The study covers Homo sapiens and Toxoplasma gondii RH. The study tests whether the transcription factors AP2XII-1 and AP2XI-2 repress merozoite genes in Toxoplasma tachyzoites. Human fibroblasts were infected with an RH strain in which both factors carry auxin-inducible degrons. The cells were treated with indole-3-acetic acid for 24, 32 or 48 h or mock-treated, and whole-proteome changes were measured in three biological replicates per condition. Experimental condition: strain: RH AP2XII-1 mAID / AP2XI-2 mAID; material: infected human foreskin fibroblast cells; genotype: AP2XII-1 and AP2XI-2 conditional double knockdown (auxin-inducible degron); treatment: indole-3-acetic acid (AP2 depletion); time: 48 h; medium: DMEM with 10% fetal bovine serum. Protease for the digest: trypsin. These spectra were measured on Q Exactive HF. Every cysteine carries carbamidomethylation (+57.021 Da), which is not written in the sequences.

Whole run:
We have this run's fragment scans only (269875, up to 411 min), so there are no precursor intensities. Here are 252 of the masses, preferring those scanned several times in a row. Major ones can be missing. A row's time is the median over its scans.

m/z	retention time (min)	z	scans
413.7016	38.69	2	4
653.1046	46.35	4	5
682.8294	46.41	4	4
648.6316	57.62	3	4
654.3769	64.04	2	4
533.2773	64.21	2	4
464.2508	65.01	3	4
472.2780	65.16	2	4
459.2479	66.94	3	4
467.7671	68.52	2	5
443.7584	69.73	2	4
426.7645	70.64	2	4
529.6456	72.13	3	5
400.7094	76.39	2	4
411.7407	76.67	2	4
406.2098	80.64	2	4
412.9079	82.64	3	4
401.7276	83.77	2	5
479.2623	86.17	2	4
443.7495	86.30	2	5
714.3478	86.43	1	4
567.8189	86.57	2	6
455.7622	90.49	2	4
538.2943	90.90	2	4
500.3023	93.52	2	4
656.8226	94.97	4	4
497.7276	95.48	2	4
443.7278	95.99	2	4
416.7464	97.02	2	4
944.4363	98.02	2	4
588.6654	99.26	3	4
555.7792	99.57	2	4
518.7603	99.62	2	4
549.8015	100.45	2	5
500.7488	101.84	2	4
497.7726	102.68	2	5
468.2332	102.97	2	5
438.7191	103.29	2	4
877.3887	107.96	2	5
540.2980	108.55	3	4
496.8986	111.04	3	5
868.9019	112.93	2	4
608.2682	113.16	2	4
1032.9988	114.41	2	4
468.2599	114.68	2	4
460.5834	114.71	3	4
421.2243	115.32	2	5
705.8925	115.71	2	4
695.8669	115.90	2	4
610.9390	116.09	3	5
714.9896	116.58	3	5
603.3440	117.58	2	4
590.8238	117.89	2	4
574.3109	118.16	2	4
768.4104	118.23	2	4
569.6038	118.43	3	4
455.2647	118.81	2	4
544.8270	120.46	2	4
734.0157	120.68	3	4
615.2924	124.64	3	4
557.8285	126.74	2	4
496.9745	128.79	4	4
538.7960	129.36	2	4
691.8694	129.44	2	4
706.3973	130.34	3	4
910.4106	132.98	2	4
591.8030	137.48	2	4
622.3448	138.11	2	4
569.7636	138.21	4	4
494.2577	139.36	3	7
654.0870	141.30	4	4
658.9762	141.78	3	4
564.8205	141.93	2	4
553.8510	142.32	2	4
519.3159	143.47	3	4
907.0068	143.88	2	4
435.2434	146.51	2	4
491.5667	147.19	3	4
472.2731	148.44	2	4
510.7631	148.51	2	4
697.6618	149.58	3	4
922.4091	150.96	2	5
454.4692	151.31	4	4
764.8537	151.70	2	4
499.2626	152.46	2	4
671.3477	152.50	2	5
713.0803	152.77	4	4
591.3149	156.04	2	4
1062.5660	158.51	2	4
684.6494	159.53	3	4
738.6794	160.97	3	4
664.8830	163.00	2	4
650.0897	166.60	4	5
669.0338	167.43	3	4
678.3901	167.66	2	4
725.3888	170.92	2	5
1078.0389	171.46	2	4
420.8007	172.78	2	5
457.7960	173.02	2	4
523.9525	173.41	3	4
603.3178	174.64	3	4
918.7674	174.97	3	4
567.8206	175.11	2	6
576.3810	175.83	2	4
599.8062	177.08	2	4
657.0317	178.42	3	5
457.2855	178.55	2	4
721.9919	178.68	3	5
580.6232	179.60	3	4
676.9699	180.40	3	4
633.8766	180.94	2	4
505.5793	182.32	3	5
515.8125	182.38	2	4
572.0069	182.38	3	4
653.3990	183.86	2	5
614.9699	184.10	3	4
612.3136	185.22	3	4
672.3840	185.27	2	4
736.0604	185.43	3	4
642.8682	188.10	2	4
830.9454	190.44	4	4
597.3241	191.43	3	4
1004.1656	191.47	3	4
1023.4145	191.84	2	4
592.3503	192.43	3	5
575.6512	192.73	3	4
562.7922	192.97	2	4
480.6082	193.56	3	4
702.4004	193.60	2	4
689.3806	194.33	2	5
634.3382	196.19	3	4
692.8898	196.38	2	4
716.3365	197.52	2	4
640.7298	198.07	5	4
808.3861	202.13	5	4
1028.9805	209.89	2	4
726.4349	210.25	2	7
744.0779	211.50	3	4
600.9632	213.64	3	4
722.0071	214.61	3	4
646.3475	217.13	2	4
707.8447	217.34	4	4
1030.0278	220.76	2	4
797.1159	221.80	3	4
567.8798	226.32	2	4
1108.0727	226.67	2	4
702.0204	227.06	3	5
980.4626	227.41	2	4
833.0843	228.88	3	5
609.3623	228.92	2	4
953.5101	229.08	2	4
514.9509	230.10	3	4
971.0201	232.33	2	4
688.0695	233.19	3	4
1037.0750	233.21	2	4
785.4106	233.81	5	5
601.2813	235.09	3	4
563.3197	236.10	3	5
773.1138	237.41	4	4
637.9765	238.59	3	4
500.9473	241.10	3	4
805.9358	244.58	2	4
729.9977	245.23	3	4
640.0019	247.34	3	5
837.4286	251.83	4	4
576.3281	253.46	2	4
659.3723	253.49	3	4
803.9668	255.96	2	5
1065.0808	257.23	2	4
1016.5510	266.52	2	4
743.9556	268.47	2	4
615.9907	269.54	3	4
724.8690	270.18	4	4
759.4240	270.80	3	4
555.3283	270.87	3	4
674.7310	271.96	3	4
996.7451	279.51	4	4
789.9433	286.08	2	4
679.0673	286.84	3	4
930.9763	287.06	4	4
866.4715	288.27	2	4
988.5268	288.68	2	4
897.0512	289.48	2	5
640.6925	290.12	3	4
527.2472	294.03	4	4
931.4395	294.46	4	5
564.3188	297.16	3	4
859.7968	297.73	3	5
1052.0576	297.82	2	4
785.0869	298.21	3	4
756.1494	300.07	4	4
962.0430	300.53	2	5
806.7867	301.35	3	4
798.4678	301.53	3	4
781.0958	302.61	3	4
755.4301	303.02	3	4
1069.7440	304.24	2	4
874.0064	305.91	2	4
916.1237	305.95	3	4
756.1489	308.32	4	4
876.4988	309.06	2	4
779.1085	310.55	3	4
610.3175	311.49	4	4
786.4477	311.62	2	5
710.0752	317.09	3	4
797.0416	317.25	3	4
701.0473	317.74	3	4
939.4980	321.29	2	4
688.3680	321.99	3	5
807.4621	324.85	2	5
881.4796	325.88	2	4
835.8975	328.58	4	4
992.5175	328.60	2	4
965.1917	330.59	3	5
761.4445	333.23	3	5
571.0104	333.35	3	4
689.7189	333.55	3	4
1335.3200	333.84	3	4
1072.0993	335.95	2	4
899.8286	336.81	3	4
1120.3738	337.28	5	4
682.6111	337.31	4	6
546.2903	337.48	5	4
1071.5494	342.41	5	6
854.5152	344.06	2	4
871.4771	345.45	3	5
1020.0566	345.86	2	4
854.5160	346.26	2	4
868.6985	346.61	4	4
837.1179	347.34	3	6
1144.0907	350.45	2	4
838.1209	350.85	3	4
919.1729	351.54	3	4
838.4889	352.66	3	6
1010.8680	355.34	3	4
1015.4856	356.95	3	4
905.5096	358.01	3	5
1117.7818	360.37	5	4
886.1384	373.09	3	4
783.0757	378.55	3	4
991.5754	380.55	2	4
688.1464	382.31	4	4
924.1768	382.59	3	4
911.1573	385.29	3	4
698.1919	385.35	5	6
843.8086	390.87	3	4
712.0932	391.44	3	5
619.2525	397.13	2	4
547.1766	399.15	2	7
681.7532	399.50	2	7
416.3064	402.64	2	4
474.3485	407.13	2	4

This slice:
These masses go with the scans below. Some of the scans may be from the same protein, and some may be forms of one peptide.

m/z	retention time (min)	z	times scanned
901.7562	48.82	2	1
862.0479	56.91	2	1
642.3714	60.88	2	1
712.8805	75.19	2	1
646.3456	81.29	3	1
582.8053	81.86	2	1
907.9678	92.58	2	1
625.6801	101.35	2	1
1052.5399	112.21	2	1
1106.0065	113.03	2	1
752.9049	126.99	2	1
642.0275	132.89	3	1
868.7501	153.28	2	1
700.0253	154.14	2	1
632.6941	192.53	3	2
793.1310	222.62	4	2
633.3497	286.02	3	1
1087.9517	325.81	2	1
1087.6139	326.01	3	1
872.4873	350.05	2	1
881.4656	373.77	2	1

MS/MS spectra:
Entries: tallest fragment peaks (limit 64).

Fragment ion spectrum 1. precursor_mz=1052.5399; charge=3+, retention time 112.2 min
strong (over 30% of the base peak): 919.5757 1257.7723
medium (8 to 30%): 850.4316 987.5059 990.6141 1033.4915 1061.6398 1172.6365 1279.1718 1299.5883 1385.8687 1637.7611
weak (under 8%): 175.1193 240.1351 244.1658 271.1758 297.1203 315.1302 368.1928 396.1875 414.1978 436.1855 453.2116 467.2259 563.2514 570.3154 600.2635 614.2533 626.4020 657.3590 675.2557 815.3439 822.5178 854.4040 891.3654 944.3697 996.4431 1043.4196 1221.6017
Annotation: y_1 175.1193, y_5 626.4020, y_7 822.5178, y_8 919.5757, y_9 990.6141, y_10 1061.6398, y_12 1257.7723, y_13 1385.8687, y_23^2 1172.6365, b_3 315.1302, b_4 414.1978, b_6 600.2635, b_3-H2O 297.1203, b_4-H2O 396.1875, b_5-H2O 453.2116, internal-AAP 240.1351
Candidate sequences:
1. EGQVGEPDGTGGENSEVQKPVAAPPVPLIQR - 0.90
Protein: PLU-1 family protein (TGRH88_004610, A0A7J6KE32, Toxoplasma gondii)

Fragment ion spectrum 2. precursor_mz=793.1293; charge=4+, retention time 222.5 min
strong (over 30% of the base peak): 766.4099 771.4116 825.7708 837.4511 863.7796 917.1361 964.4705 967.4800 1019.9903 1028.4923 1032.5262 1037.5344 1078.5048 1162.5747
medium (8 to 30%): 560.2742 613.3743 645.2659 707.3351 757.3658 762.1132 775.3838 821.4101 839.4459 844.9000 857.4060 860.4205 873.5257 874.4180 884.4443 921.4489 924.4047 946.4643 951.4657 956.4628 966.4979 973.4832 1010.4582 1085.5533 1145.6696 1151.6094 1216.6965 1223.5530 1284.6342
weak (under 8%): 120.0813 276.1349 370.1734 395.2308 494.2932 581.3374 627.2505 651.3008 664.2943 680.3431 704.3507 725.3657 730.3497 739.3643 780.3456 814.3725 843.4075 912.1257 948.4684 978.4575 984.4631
Annotation: none
Candidate sequences: none found

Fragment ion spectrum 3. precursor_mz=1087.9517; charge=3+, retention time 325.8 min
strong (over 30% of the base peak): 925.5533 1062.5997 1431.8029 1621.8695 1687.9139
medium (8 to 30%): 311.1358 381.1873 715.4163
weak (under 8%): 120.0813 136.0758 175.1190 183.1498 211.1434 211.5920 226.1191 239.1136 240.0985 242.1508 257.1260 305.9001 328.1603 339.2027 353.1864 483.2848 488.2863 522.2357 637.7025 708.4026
Annotation: y_1 175.1190, y_4 488.2863, y_6 715.4163, y_8 925.5533, y_9 1062.5997, y_12 1431.8029, y_14 1687.9139, b_2 257.1260, b_3 328.1603, b_2-H2O 239.1136, b_2-NH3 240.0985, b_3-NH3 311.1358, b_4-H2O 381.1873, internal-PL-CO 183.1498, internal-PL 211.1434, internal-PQ 226.1191, internal-QL 242.1508, internal-PQL 339.2027, internal-PQLLQQ 708.4026
Candidate sequences:
1. QQAAPQLLQQLQLLQQLQQHPLNIEAIR picked at isotope +1 - 0.85
Protein: PLU-1 family protein (TGRH88_004610, A0A7J6KE32, Toxoplasma gondii)

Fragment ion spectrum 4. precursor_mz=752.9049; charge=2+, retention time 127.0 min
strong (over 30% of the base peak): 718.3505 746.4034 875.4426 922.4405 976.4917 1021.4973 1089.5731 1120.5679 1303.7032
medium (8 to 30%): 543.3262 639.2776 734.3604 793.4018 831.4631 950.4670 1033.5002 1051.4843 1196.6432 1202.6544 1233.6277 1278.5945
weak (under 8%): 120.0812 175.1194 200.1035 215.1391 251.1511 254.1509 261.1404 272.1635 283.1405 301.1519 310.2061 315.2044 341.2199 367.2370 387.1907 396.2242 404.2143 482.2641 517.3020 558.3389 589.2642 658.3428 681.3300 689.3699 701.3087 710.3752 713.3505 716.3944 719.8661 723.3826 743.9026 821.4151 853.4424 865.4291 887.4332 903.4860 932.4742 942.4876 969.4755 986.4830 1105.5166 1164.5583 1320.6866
Annotation: y_1 175.1194, y_5 558.3389, y_6 689.3699, y_7 746.4034, y_8 875.4426, y_9 976.4917, y_10 1089.5731, y_11 1202.6544, y_12 1303.7032, y_13^2 716.3944, b_2 200.1035, b_3 301.1519, b_3-H2O 283.1405, b_4-H2O 396.2242, internal-TL 215.1391
Candidate sequences:
1. AQTLLTEGMALQAR picked at isotope +2 - 0.99
Protein: PLU-1 family protein (TGRH88_004610, A0A7J6KE32, Toxoplasma gondii)

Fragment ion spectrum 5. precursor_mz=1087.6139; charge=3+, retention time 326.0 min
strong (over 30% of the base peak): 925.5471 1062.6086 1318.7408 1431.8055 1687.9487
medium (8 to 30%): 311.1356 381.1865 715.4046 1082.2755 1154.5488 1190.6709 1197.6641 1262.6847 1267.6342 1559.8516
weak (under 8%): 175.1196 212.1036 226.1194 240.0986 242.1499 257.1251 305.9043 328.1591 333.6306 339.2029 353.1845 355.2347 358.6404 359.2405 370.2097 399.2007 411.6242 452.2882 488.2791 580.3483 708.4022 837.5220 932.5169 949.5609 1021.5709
Annotation: y_1 175.1196, y_3 359.2405, y_4 488.2791, y_6 715.4046, y_8 925.5471, y_9 1062.6086, y_10 1190.6709, y_11 1318.7408, y_12 1431.8055, y_13 1559.8516, y_14 1687.9487, y_17^2 1021.5709, b_2 257.1251, b_3 328.1591, b_4 399.2007, y_20-NH3^2 1197.6641, b_2-NH3 240.0986, b_3-NH3 311.1356, b_4-H2O 381.1865, internal-PQ 226.1194, internal-QL 242.1499, internal-PQL 339.2029, internal-QLL 355.2347, internal-LQQ 370.2097, internal-PQLL 452.2882, internal-PQLLQ 580.3483, internal-PQLLQQ 708.4022
Candidate sequences:
1. QQAAPQLLQQLQLLQQLQQHPLNIEAIR - 0.99
Protein: PLU-1 family protein (TGRH88_004610, A0A7J6KE32, Toxoplasma gondii)

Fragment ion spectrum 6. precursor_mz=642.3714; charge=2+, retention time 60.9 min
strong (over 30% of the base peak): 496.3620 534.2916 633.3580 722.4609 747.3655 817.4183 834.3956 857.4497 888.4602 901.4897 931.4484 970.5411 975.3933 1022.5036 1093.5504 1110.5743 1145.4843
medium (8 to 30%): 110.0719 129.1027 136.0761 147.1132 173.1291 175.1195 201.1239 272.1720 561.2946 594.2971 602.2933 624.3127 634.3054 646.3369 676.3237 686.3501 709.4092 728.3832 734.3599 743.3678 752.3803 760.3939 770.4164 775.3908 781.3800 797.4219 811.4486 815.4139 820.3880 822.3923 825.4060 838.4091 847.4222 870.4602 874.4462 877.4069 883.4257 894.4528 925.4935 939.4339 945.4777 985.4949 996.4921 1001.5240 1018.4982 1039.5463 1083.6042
Annotation: y_1 147.1132, y_5 534.2916, y_6 633.3580, y_7 770.4164, y_8 857.4497, y_9 970.5411, b_2 201.1239, y_1-H2O 129.1027, a_2 173.1291, immonium H 110.0719
Candidate sequences:
1. SLLLSHVASTQK - 0.99
Protein: PLU-1 family protein (TGRH88_004610, A0A7J6KE32, Toxoplasma gondii)

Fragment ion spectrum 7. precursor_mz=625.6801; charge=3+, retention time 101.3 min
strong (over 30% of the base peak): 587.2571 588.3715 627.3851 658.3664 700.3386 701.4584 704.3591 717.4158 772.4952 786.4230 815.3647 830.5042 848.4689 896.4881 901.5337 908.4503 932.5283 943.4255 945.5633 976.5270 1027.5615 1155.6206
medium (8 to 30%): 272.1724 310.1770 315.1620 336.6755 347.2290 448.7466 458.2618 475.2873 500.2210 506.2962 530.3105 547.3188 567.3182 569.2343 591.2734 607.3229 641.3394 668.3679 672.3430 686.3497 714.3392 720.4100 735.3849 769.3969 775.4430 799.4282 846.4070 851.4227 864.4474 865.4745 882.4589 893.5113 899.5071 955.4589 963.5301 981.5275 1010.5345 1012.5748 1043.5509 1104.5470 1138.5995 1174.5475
Annotation: y_4 530.3105, y_5 658.3664, y_6 786.4230, y_7 899.5071, y_8 1027.5615, y_9 1155.6206, b_5 607.3229, b_6 720.4100, b_7 848.4689, b_8 976.5270, y_5-NH3 641.3394, y_6-NH3 769.3969, y_8-NH3 1010.5345, y_9-NH3 1138.5995
Candidate sequences:
1. LQLDHLQQLQQQVQR - 0.99
Protein: PLU-1 family protein (TGRH88_004610, A0A7J6KE32, Toxoplasma gondii)

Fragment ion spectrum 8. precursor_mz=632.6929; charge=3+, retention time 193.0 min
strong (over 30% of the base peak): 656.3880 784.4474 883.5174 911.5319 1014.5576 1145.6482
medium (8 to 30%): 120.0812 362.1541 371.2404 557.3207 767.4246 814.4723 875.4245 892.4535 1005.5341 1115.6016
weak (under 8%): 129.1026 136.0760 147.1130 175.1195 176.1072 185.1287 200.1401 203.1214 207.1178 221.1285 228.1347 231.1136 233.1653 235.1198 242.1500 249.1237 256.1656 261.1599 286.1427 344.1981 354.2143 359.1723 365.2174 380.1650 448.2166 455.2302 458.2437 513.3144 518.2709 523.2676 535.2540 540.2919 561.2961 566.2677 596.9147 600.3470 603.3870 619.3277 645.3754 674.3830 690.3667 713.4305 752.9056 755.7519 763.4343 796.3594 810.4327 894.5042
Annotation: y_1 175.1195, y_4 513.3144, y_5 600.3470, y_6 713.4305, y_7 814.4723, y_8 911.5319, y_10 1145.6482, b_2 261.1599, y_8-NH3 894.5042, y_13-NH3^2 752.9056, a_2 233.1653, immonium F 120.0812
Candidate sequences:
1. FLIQTFPHPTLSPIQR picked at isotope +1 - 0.99
Protein: PLU-1 family protein (TGRH88_004610, A0A7J6KE32, Toxoplasma gondii)

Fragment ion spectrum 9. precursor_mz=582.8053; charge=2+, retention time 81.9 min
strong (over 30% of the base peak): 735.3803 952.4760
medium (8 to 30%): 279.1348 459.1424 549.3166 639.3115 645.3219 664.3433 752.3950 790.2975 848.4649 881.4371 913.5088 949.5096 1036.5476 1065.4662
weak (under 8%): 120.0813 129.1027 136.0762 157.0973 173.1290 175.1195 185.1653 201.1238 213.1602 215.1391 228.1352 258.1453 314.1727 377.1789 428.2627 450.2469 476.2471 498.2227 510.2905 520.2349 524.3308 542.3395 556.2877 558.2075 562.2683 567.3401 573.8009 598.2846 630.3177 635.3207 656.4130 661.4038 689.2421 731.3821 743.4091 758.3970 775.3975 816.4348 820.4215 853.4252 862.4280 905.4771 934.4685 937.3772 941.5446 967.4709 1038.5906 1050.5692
Annotation: y_1 175.1195, y_4 450.2469, y_5 549.3166, y_6 664.3433, y_7 735.3803, y_8 848.4649, y_9 949.5096, y_10 1036.5476, b_6-H2O 598.2846, precursor-H2O^2 573.8009, internal-VGA 228.1352, immonium F 120.0813
Candidate sequences:
1. QSTLADVGAFR - 0.99
Protein: PLU-1 family protein (TGRH88_004610, A0A7J6KE32, Toxoplasma gondii)

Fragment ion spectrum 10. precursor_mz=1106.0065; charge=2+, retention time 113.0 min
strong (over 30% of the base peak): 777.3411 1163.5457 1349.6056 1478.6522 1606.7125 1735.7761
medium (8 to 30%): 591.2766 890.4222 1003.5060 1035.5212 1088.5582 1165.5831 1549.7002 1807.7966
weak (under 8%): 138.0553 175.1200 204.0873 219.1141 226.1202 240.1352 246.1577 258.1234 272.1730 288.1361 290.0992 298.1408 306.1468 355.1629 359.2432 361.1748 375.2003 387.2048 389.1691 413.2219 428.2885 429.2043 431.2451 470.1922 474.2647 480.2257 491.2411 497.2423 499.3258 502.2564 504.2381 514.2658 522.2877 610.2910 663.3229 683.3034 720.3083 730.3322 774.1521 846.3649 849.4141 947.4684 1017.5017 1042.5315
Annotation: y_1 175.1200, y_2 246.1577, y_3 375.2003, y_4 504.2381, y_5 591.2766, y_7 777.3411, y_8 890.4222, y_9 1003.5060, y_10 1163.5457, y_12 1349.6056, y_13 1478.6522, y_14 1549.7002, y_15 1606.7125, b_2 219.1141, b_3 306.1468, b_3-H2O 288.1361, b_4-H2O 387.2048
Candidate sequences:
1. FASVAEGAEGECLLGESEEAR - 0.90
Protein: PLU-1 family protein (TGRH88_004610, A0A7J6KE32, Toxoplasma gondii)

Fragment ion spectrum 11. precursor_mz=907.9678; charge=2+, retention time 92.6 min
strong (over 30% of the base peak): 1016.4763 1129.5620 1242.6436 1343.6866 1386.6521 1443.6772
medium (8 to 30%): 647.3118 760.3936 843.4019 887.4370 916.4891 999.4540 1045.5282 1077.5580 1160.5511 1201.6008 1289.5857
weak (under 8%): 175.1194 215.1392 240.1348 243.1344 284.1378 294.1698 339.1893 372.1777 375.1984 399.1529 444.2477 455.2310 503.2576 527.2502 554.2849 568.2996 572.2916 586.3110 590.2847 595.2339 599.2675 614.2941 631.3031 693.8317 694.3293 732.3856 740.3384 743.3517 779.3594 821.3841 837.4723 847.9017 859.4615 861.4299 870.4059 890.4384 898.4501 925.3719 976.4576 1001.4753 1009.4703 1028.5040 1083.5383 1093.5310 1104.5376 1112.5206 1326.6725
Annotation: y_1 175.1194, y_3 375.1984, y_4 503.2576, y_7 887.4370, y_8 1016.4763, y_9 1129.5620, y_10 1242.6436, y_11 1343.6866, b_2 243.1344, b_3 372.1777, b_5 572.2916, y_5-NH3 614.2941, y_7-NH3 870.4059, y_8-NH3 999.4540, y_11-NH3 1326.6725, b_5-H2O 554.2849, a_2 215.1392
Candidate sequences:
1. LEEVTLLEQQQQAER picked at isotope +1 - 0.99
Protein: PLU-1 family protein (TGRH88_004610, A0A7J6KE32, Toxoplasma gondii)

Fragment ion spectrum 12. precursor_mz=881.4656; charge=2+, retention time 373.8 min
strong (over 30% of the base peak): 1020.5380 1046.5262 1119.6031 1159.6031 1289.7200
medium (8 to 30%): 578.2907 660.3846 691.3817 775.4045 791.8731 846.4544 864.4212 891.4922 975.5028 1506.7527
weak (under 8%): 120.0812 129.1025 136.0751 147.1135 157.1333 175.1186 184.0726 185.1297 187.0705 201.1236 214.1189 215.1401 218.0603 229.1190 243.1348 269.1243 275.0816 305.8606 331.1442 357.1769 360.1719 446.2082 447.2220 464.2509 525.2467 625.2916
Annotation: y_1 147.1135, y_3 464.2509, y_4 578.2907, y_5 691.3817, y_7 891.4922, y_8 1020.5380, y_9 1119.6031, y_11 1289.7200, y_13 1506.7527, y_1-H2O 129.1025, y_3-NH3 447.2220, internal-AI-CO 157.1333, internal-AI 185.1297, internal-SI 201.1236, internal-GC 218.0603, internal-VE 229.1190, internal-GCG 275.0816, internal-IGC 331.1442
Candidate sequences:
1. AAIGCGIVESILNW[+31.9898]VK - 0.90
Protein: DNA topoisomerase 2-alpha (TOP2A, P11388, Homo sapiens)

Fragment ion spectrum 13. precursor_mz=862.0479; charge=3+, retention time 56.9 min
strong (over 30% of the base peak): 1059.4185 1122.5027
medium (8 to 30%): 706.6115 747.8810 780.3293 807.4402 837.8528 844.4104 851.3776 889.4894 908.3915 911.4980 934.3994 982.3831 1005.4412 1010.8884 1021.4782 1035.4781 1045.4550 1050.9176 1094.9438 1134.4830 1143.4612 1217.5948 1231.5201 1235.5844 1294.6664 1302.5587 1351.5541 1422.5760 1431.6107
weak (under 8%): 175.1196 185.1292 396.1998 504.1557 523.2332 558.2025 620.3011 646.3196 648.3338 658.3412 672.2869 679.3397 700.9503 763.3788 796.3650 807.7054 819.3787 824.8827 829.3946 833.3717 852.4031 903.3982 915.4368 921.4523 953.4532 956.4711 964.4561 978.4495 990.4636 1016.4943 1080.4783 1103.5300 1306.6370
Annotation: y_1 175.1196, y_5 620.3011, y_6 780.3293, y_7 908.3915, y_8 1045.4550, y_8^2 523.2332, y_10 1231.5201, y_11 1302.5587, y_12 1431.6107, y_14^2 837.8528, y_16^2 982.3831, y_17^2 1010.8884, y_18^2 1059.4185, y_19^2 1094.9438, y_20^2 1143.4612, b_2 185.1292, y_18-NH3^2 1050.9176, internal-PGCEN 558.2025
Candidate sequences:
1. ALLPAPGCENEEAGEHQCSETQR picked at isotope +1 - 0.99
Protein: PLU-1 family protein (TGRH88_004610, A0A7J6KE32, Toxoplasma gondii)

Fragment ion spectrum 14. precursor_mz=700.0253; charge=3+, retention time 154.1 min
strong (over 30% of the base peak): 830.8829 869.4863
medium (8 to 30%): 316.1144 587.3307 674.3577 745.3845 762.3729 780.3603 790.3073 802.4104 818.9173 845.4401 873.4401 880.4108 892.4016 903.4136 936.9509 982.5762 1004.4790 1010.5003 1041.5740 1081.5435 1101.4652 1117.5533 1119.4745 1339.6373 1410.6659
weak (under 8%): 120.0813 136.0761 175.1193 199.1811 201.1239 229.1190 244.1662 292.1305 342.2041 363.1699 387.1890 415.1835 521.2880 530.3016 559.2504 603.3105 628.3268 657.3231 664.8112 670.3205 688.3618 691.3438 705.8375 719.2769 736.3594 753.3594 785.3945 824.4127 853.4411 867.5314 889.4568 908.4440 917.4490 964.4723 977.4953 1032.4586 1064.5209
Annotation: y_1 175.1193, y_5 603.3105, y_6 674.3577, y_7 745.3845, y_8 873.4401, y_9 1010.5003, y_10 1081.5435, y_12 1339.6373, y_12^2 670.3205, y_13 1410.6659, y_13^2 705.8375, y_14^2 762.3729, y_15^2 818.9173, b_2 292.1305, b_3 363.1699, y_6-NH3 657.3231, y_10-NH3 1064.5209, y_14-H2O^2 753.3594, b_16-H2O^2 853.4411, b_17-NH3^2 889.4568, immonium Y 136.0761
Candidate sequences:
1. YQAVLLAEEAHQAAVEAER - 0.99
Protein: PLU-1 family protein (TGRH88_004610, A0A7J6KE32, Toxoplasma gondii)
Looks chimeric with: RGTDECAIESIAVAATPIPK (3+, m/z 700.37): y_2 244.1662, b_5 559.2504, b_6 719.2769, y_9 867.5314, b_10 1119.4745

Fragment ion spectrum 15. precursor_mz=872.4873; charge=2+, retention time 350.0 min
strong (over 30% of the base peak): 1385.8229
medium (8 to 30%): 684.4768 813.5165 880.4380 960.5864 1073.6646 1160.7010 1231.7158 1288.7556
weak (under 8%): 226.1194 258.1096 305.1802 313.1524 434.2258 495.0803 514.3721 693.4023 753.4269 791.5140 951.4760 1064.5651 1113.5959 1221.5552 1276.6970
Annotation: y_4 514.3721, y_6 684.4768, y_7 813.5165, y_8 960.5864, y_9 1073.6646, y_10 1160.7010, y_12 1288.7556, y_13 1385.8229, y_13^2 693.4023, b_3 258.1096, internal-PGA 226.1194, internal-PGAS 313.1524
Candidate sequences:
1. AADTPGASLFEGLLLLR - 0.99
Protein: PLU-1 family protein (TGRH88_004610, A0A7J6KE32, Toxoplasma gondii)

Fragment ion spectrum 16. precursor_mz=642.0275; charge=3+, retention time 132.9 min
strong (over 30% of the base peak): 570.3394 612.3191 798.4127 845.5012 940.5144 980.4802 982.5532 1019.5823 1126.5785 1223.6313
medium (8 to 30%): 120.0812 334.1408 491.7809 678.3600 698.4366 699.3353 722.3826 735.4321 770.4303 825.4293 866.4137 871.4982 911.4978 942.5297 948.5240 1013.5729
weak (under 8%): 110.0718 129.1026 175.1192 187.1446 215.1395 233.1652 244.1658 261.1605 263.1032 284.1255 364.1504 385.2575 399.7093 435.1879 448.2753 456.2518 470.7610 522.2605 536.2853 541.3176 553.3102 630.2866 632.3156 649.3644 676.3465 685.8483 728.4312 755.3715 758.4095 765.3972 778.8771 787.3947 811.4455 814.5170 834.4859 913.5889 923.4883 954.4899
Annotation: y_1 175.1192, y_3 385.2575, y_8 871.4982, y_9 942.5297, y_10 1013.5729, b_7 699.3353, b_8 798.4127, b_8^2 399.7093, b_9 911.4978, b_9^2 456.2518
Candidate sequences:
1. RAEEAAAVIAATQASVPIR - 0.90
Protein: PLU-1 family protein (TGRH88_004610, A0A7J6KE32, Toxoplasma gondii)

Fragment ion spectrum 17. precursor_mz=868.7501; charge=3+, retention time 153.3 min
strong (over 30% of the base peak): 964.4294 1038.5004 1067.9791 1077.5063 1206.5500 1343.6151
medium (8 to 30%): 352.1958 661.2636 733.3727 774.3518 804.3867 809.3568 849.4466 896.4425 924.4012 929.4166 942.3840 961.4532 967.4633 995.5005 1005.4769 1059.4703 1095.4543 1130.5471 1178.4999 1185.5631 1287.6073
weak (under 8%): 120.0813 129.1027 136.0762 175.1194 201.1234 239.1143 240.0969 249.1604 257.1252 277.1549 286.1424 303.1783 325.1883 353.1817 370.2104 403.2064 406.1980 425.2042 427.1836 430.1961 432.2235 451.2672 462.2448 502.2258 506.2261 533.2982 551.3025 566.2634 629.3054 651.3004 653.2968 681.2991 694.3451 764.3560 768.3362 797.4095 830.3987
Annotation: y_1 175.1194, y_2 303.1783, y_7 804.3867, y_8 964.4294, y_9 1077.5063, y_10 1206.5500, y_11 1343.6151, y_18^2 1067.9791, b_2 257.1252, b_3 370.2104, y_5-NH3^2 286.1424, y_16-NH3^2 929.4166, b_2-H2O 239.1143, b_2-NH3 240.0969, b_3-H2O 352.1958, b_3-NH3 353.1817, b_4-H2O 451.2672, immonium Y 136.0762
Candidate sequences:
1. QQIVPYEGMTLHELCSEEGVQR picked at isotope +1 - 0.90
Protein: PLU-1 family protein (TGRH88_004610, A0A7J6KE32, Toxoplasma gondii)

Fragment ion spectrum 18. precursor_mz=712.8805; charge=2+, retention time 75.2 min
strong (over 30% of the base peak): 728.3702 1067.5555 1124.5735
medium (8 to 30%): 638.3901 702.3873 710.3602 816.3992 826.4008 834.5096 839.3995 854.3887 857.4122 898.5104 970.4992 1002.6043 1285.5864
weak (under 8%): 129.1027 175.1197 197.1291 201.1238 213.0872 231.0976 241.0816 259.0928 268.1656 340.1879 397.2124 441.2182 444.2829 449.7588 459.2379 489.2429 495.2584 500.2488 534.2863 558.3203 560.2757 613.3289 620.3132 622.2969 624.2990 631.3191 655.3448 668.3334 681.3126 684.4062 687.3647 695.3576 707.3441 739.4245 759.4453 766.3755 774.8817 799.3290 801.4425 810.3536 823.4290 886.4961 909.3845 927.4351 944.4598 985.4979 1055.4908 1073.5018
Annotation: y_1 175.1197, y_5 489.2429, y_6 560.2757, y_7 631.3191, y_8 728.3702, y_9 857.4122, y_10 970.4992, y_11 1067.5555, y_12 1124.5735, b_2 201.1238, y_8-H2O 710.3602, y_9-H2O 839.3995, internal-GPL 268.1656, internal-PLE 340.1879, internal-GPLE 397.2124
Candidate sequences:
1. ISVGPLEPAAGAGER picked at isotope +1 - 0.99
Protein: PLU-1 family protein (TGRH88_004610, A0A7J6KE32, Toxoplasma gondii)

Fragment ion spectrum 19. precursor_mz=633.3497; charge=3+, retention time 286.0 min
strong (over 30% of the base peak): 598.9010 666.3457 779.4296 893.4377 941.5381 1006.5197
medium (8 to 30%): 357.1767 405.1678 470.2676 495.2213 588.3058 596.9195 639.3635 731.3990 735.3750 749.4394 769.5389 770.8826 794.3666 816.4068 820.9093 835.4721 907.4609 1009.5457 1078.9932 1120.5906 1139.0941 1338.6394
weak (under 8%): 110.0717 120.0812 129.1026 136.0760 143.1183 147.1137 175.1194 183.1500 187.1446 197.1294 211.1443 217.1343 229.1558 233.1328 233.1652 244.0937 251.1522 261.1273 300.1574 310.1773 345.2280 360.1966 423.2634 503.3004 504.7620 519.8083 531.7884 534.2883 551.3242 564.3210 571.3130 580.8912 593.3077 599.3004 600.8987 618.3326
Annotation: y_1 147.1137, y_2 310.1773, y_3 423.2634, y_4 551.3242, y_5 666.3457, y_6 779.4296, y_8^2 503.3004, b_3 300.1574, b_8 893.4377, b_9 1006.5197, y_1-H2O 129.1026, y_4-NH3 534.2883, a_2 143.1183, internal-LDQ 357.1767, internal-EVHE 495.2213, immonium H 110.0717, immonium Y 136.0760
Candidate sequences:
1. VAEVHELDLLLDQLYK - 0.99
Protein: PLU-1 family protein (TGRH88_004610, A0A7J6KE32, Toxoplasma gondii)

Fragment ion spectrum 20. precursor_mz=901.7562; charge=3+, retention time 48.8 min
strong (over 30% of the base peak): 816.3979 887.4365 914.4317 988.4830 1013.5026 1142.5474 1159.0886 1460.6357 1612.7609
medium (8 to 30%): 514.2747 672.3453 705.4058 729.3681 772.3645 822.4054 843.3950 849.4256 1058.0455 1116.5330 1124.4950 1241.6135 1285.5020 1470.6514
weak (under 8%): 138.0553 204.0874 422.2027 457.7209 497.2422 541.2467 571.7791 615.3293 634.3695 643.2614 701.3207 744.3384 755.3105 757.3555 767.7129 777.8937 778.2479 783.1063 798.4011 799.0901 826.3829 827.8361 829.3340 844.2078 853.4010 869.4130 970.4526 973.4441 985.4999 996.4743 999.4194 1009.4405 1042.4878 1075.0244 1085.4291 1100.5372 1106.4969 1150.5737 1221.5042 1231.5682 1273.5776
Annotation: y_5 514.2747, y_6 615.3293, y_7 672.3453, y_8 729.3681, y_9 816.3979, y_10 887.4365, y_11 988.4830, y_12 1116.5330, y_13 1231.5682, y_15 1460.6357, b_6 701.3207, b_7 772.3645, b_8 843.3950, b_8^2 422.2027, b_9 914.4317, b_9^2 457.7209, b_10 1013.5026, b_11 1142.5474, b_11^2 571.7791, b_12 1241.6135, y_5-NH3 497.2422, b_10-NH3 996.4743
Candidate sequences:
1. QRGETEAAAVEVNDDQTASGGTPQGGR picked at isotope +2 - 0.98
Protein: PLU-1 family protein (TGRH88_004610, A0A7J6KE32, Toxoplasma gondii)

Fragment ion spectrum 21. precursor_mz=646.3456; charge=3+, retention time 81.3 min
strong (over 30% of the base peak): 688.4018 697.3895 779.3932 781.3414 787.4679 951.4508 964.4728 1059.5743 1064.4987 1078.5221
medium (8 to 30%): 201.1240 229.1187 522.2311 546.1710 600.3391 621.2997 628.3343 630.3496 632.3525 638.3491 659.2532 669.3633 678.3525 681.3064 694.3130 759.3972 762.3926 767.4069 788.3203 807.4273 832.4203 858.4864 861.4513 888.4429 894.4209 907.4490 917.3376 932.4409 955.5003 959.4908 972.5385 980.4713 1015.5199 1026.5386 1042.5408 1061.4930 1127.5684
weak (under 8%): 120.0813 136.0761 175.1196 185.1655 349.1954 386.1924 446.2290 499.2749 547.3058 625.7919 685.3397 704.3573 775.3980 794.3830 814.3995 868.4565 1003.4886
Annotation: y_1 175.1196, y_4 446.2290, y_6 630.3496, y_7 767.4069, y_8 868.4565, y_9 955.5003, y_10 1026.5386, y_11 1127.5684, y_13^2 669.3633, y_15^2 762.3926
Candidate sequences:
1. NVTVDAPLTASTHALPSSR - 0.90
Protein: Phosphodiesterase (BN1205_077370, A0A0F7UX39, Toxoplasma gondii)

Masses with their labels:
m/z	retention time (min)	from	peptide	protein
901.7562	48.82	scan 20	QRGETEAAAVEVNDDQTASGGTPQGGR picked at isotope +2	PLU-1 family protein (A0A7J6KE32)
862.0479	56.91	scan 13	ALLPAPGCENEEAGEHQCSETQR picked at isotope +1	PLU-1 family protein (A0A7J6KE32)
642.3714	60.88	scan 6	SLLLSHVASTQK	PLU-1 family protein (A0A7J6KE32)
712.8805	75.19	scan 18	ISVGPLEPAAGAGER picked at isotope +1	PLU-1 family protein (A0A7J6KE32)
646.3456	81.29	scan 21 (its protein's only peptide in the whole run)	NVTVDAPLTASTHALPSSR	Phosphodiesterase (A0A0F7UX39) (rests on one peptide)
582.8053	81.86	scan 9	QSTLADVGAFR	PLU-1 family protein (A0A7J6KE32)
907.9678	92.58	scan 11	LEEVTLLEQQQQAER picked at isotope +1	PLU-1 family protein (A0A7J6KE32)
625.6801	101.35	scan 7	LQLDHLQQLQQQVQR	PLU-1 family protein (A0A7J6KE32)
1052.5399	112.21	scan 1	EGQVGEPDGTGGENSEVQKPVAAPPVPLIQR	PLU-1 family protein (A0A7J6KE32)
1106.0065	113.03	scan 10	FASVAEGAEGECLLGESEEAR	PLU-1 family protein (A0A7J6KE32)
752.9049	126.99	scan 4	AQTLLTEGMALQAR picked at isotope +2	PLU-1 family protein (A0A7J6KE32)
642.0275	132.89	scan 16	RAEEAAAVIAATQASVPIR	PLU-1 family protein (A0A7J6KE32)
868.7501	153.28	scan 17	QQIVPYEGMTLHELCSEEGVQR picked at isotope +1	PLU-1 family protein (A0A7J6KE32)
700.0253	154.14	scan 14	YQAVLLAEEAHQAAVEAER	PLU-1 family protein (A0A7J6KE32)
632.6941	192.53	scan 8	FLIQTFPHPTLSPIQR picked at isotope +1	PLU-1 family protein (A0A7J6KE32)
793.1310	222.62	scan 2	no label	-
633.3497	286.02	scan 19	VAEVHELDLLLDQLYK	PLU-1 family protein (A0A7J6KE32)
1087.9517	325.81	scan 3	QQAAPQLLQQLQLLQQLQQHPLNIEAIR picked at isotope +1	PLU-1 family protein (A0A7J6KE32)
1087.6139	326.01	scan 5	QQAAPQLLQQLQLLQQLQQHPLNIEAIR	PLU-1 family protein (A0A7J6KE32)
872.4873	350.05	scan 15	AADTPGASLFEGLLLLR	PLU-1 family protein (A0A7J6KE32)
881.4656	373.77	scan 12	AAIGCGIVESILNW[+31.9898]VK	TOP2A

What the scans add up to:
- Scans 1, 3, 4, 5, 6, 7, 8, 9, 10, 11, 13, 14, 15, 16, 17, 18, 19 and 20: 17 peptides of PLU-1 family protein (TGRH88_004610, A0A7J6KE32, Toxoplasma gondii). These scans cover residues 4197-4213, 4263-4281, 4443-4464, 5470-5481, 5492-5518, 5545-5563, 5687-5702, 5870-5884, 5999-6009, 6020-6042, 6165-6185, 6723-6738, 6850-6863, 7143-7173, 7572-7599, 7625-7639 and 8012-8026 of its 8088 residues.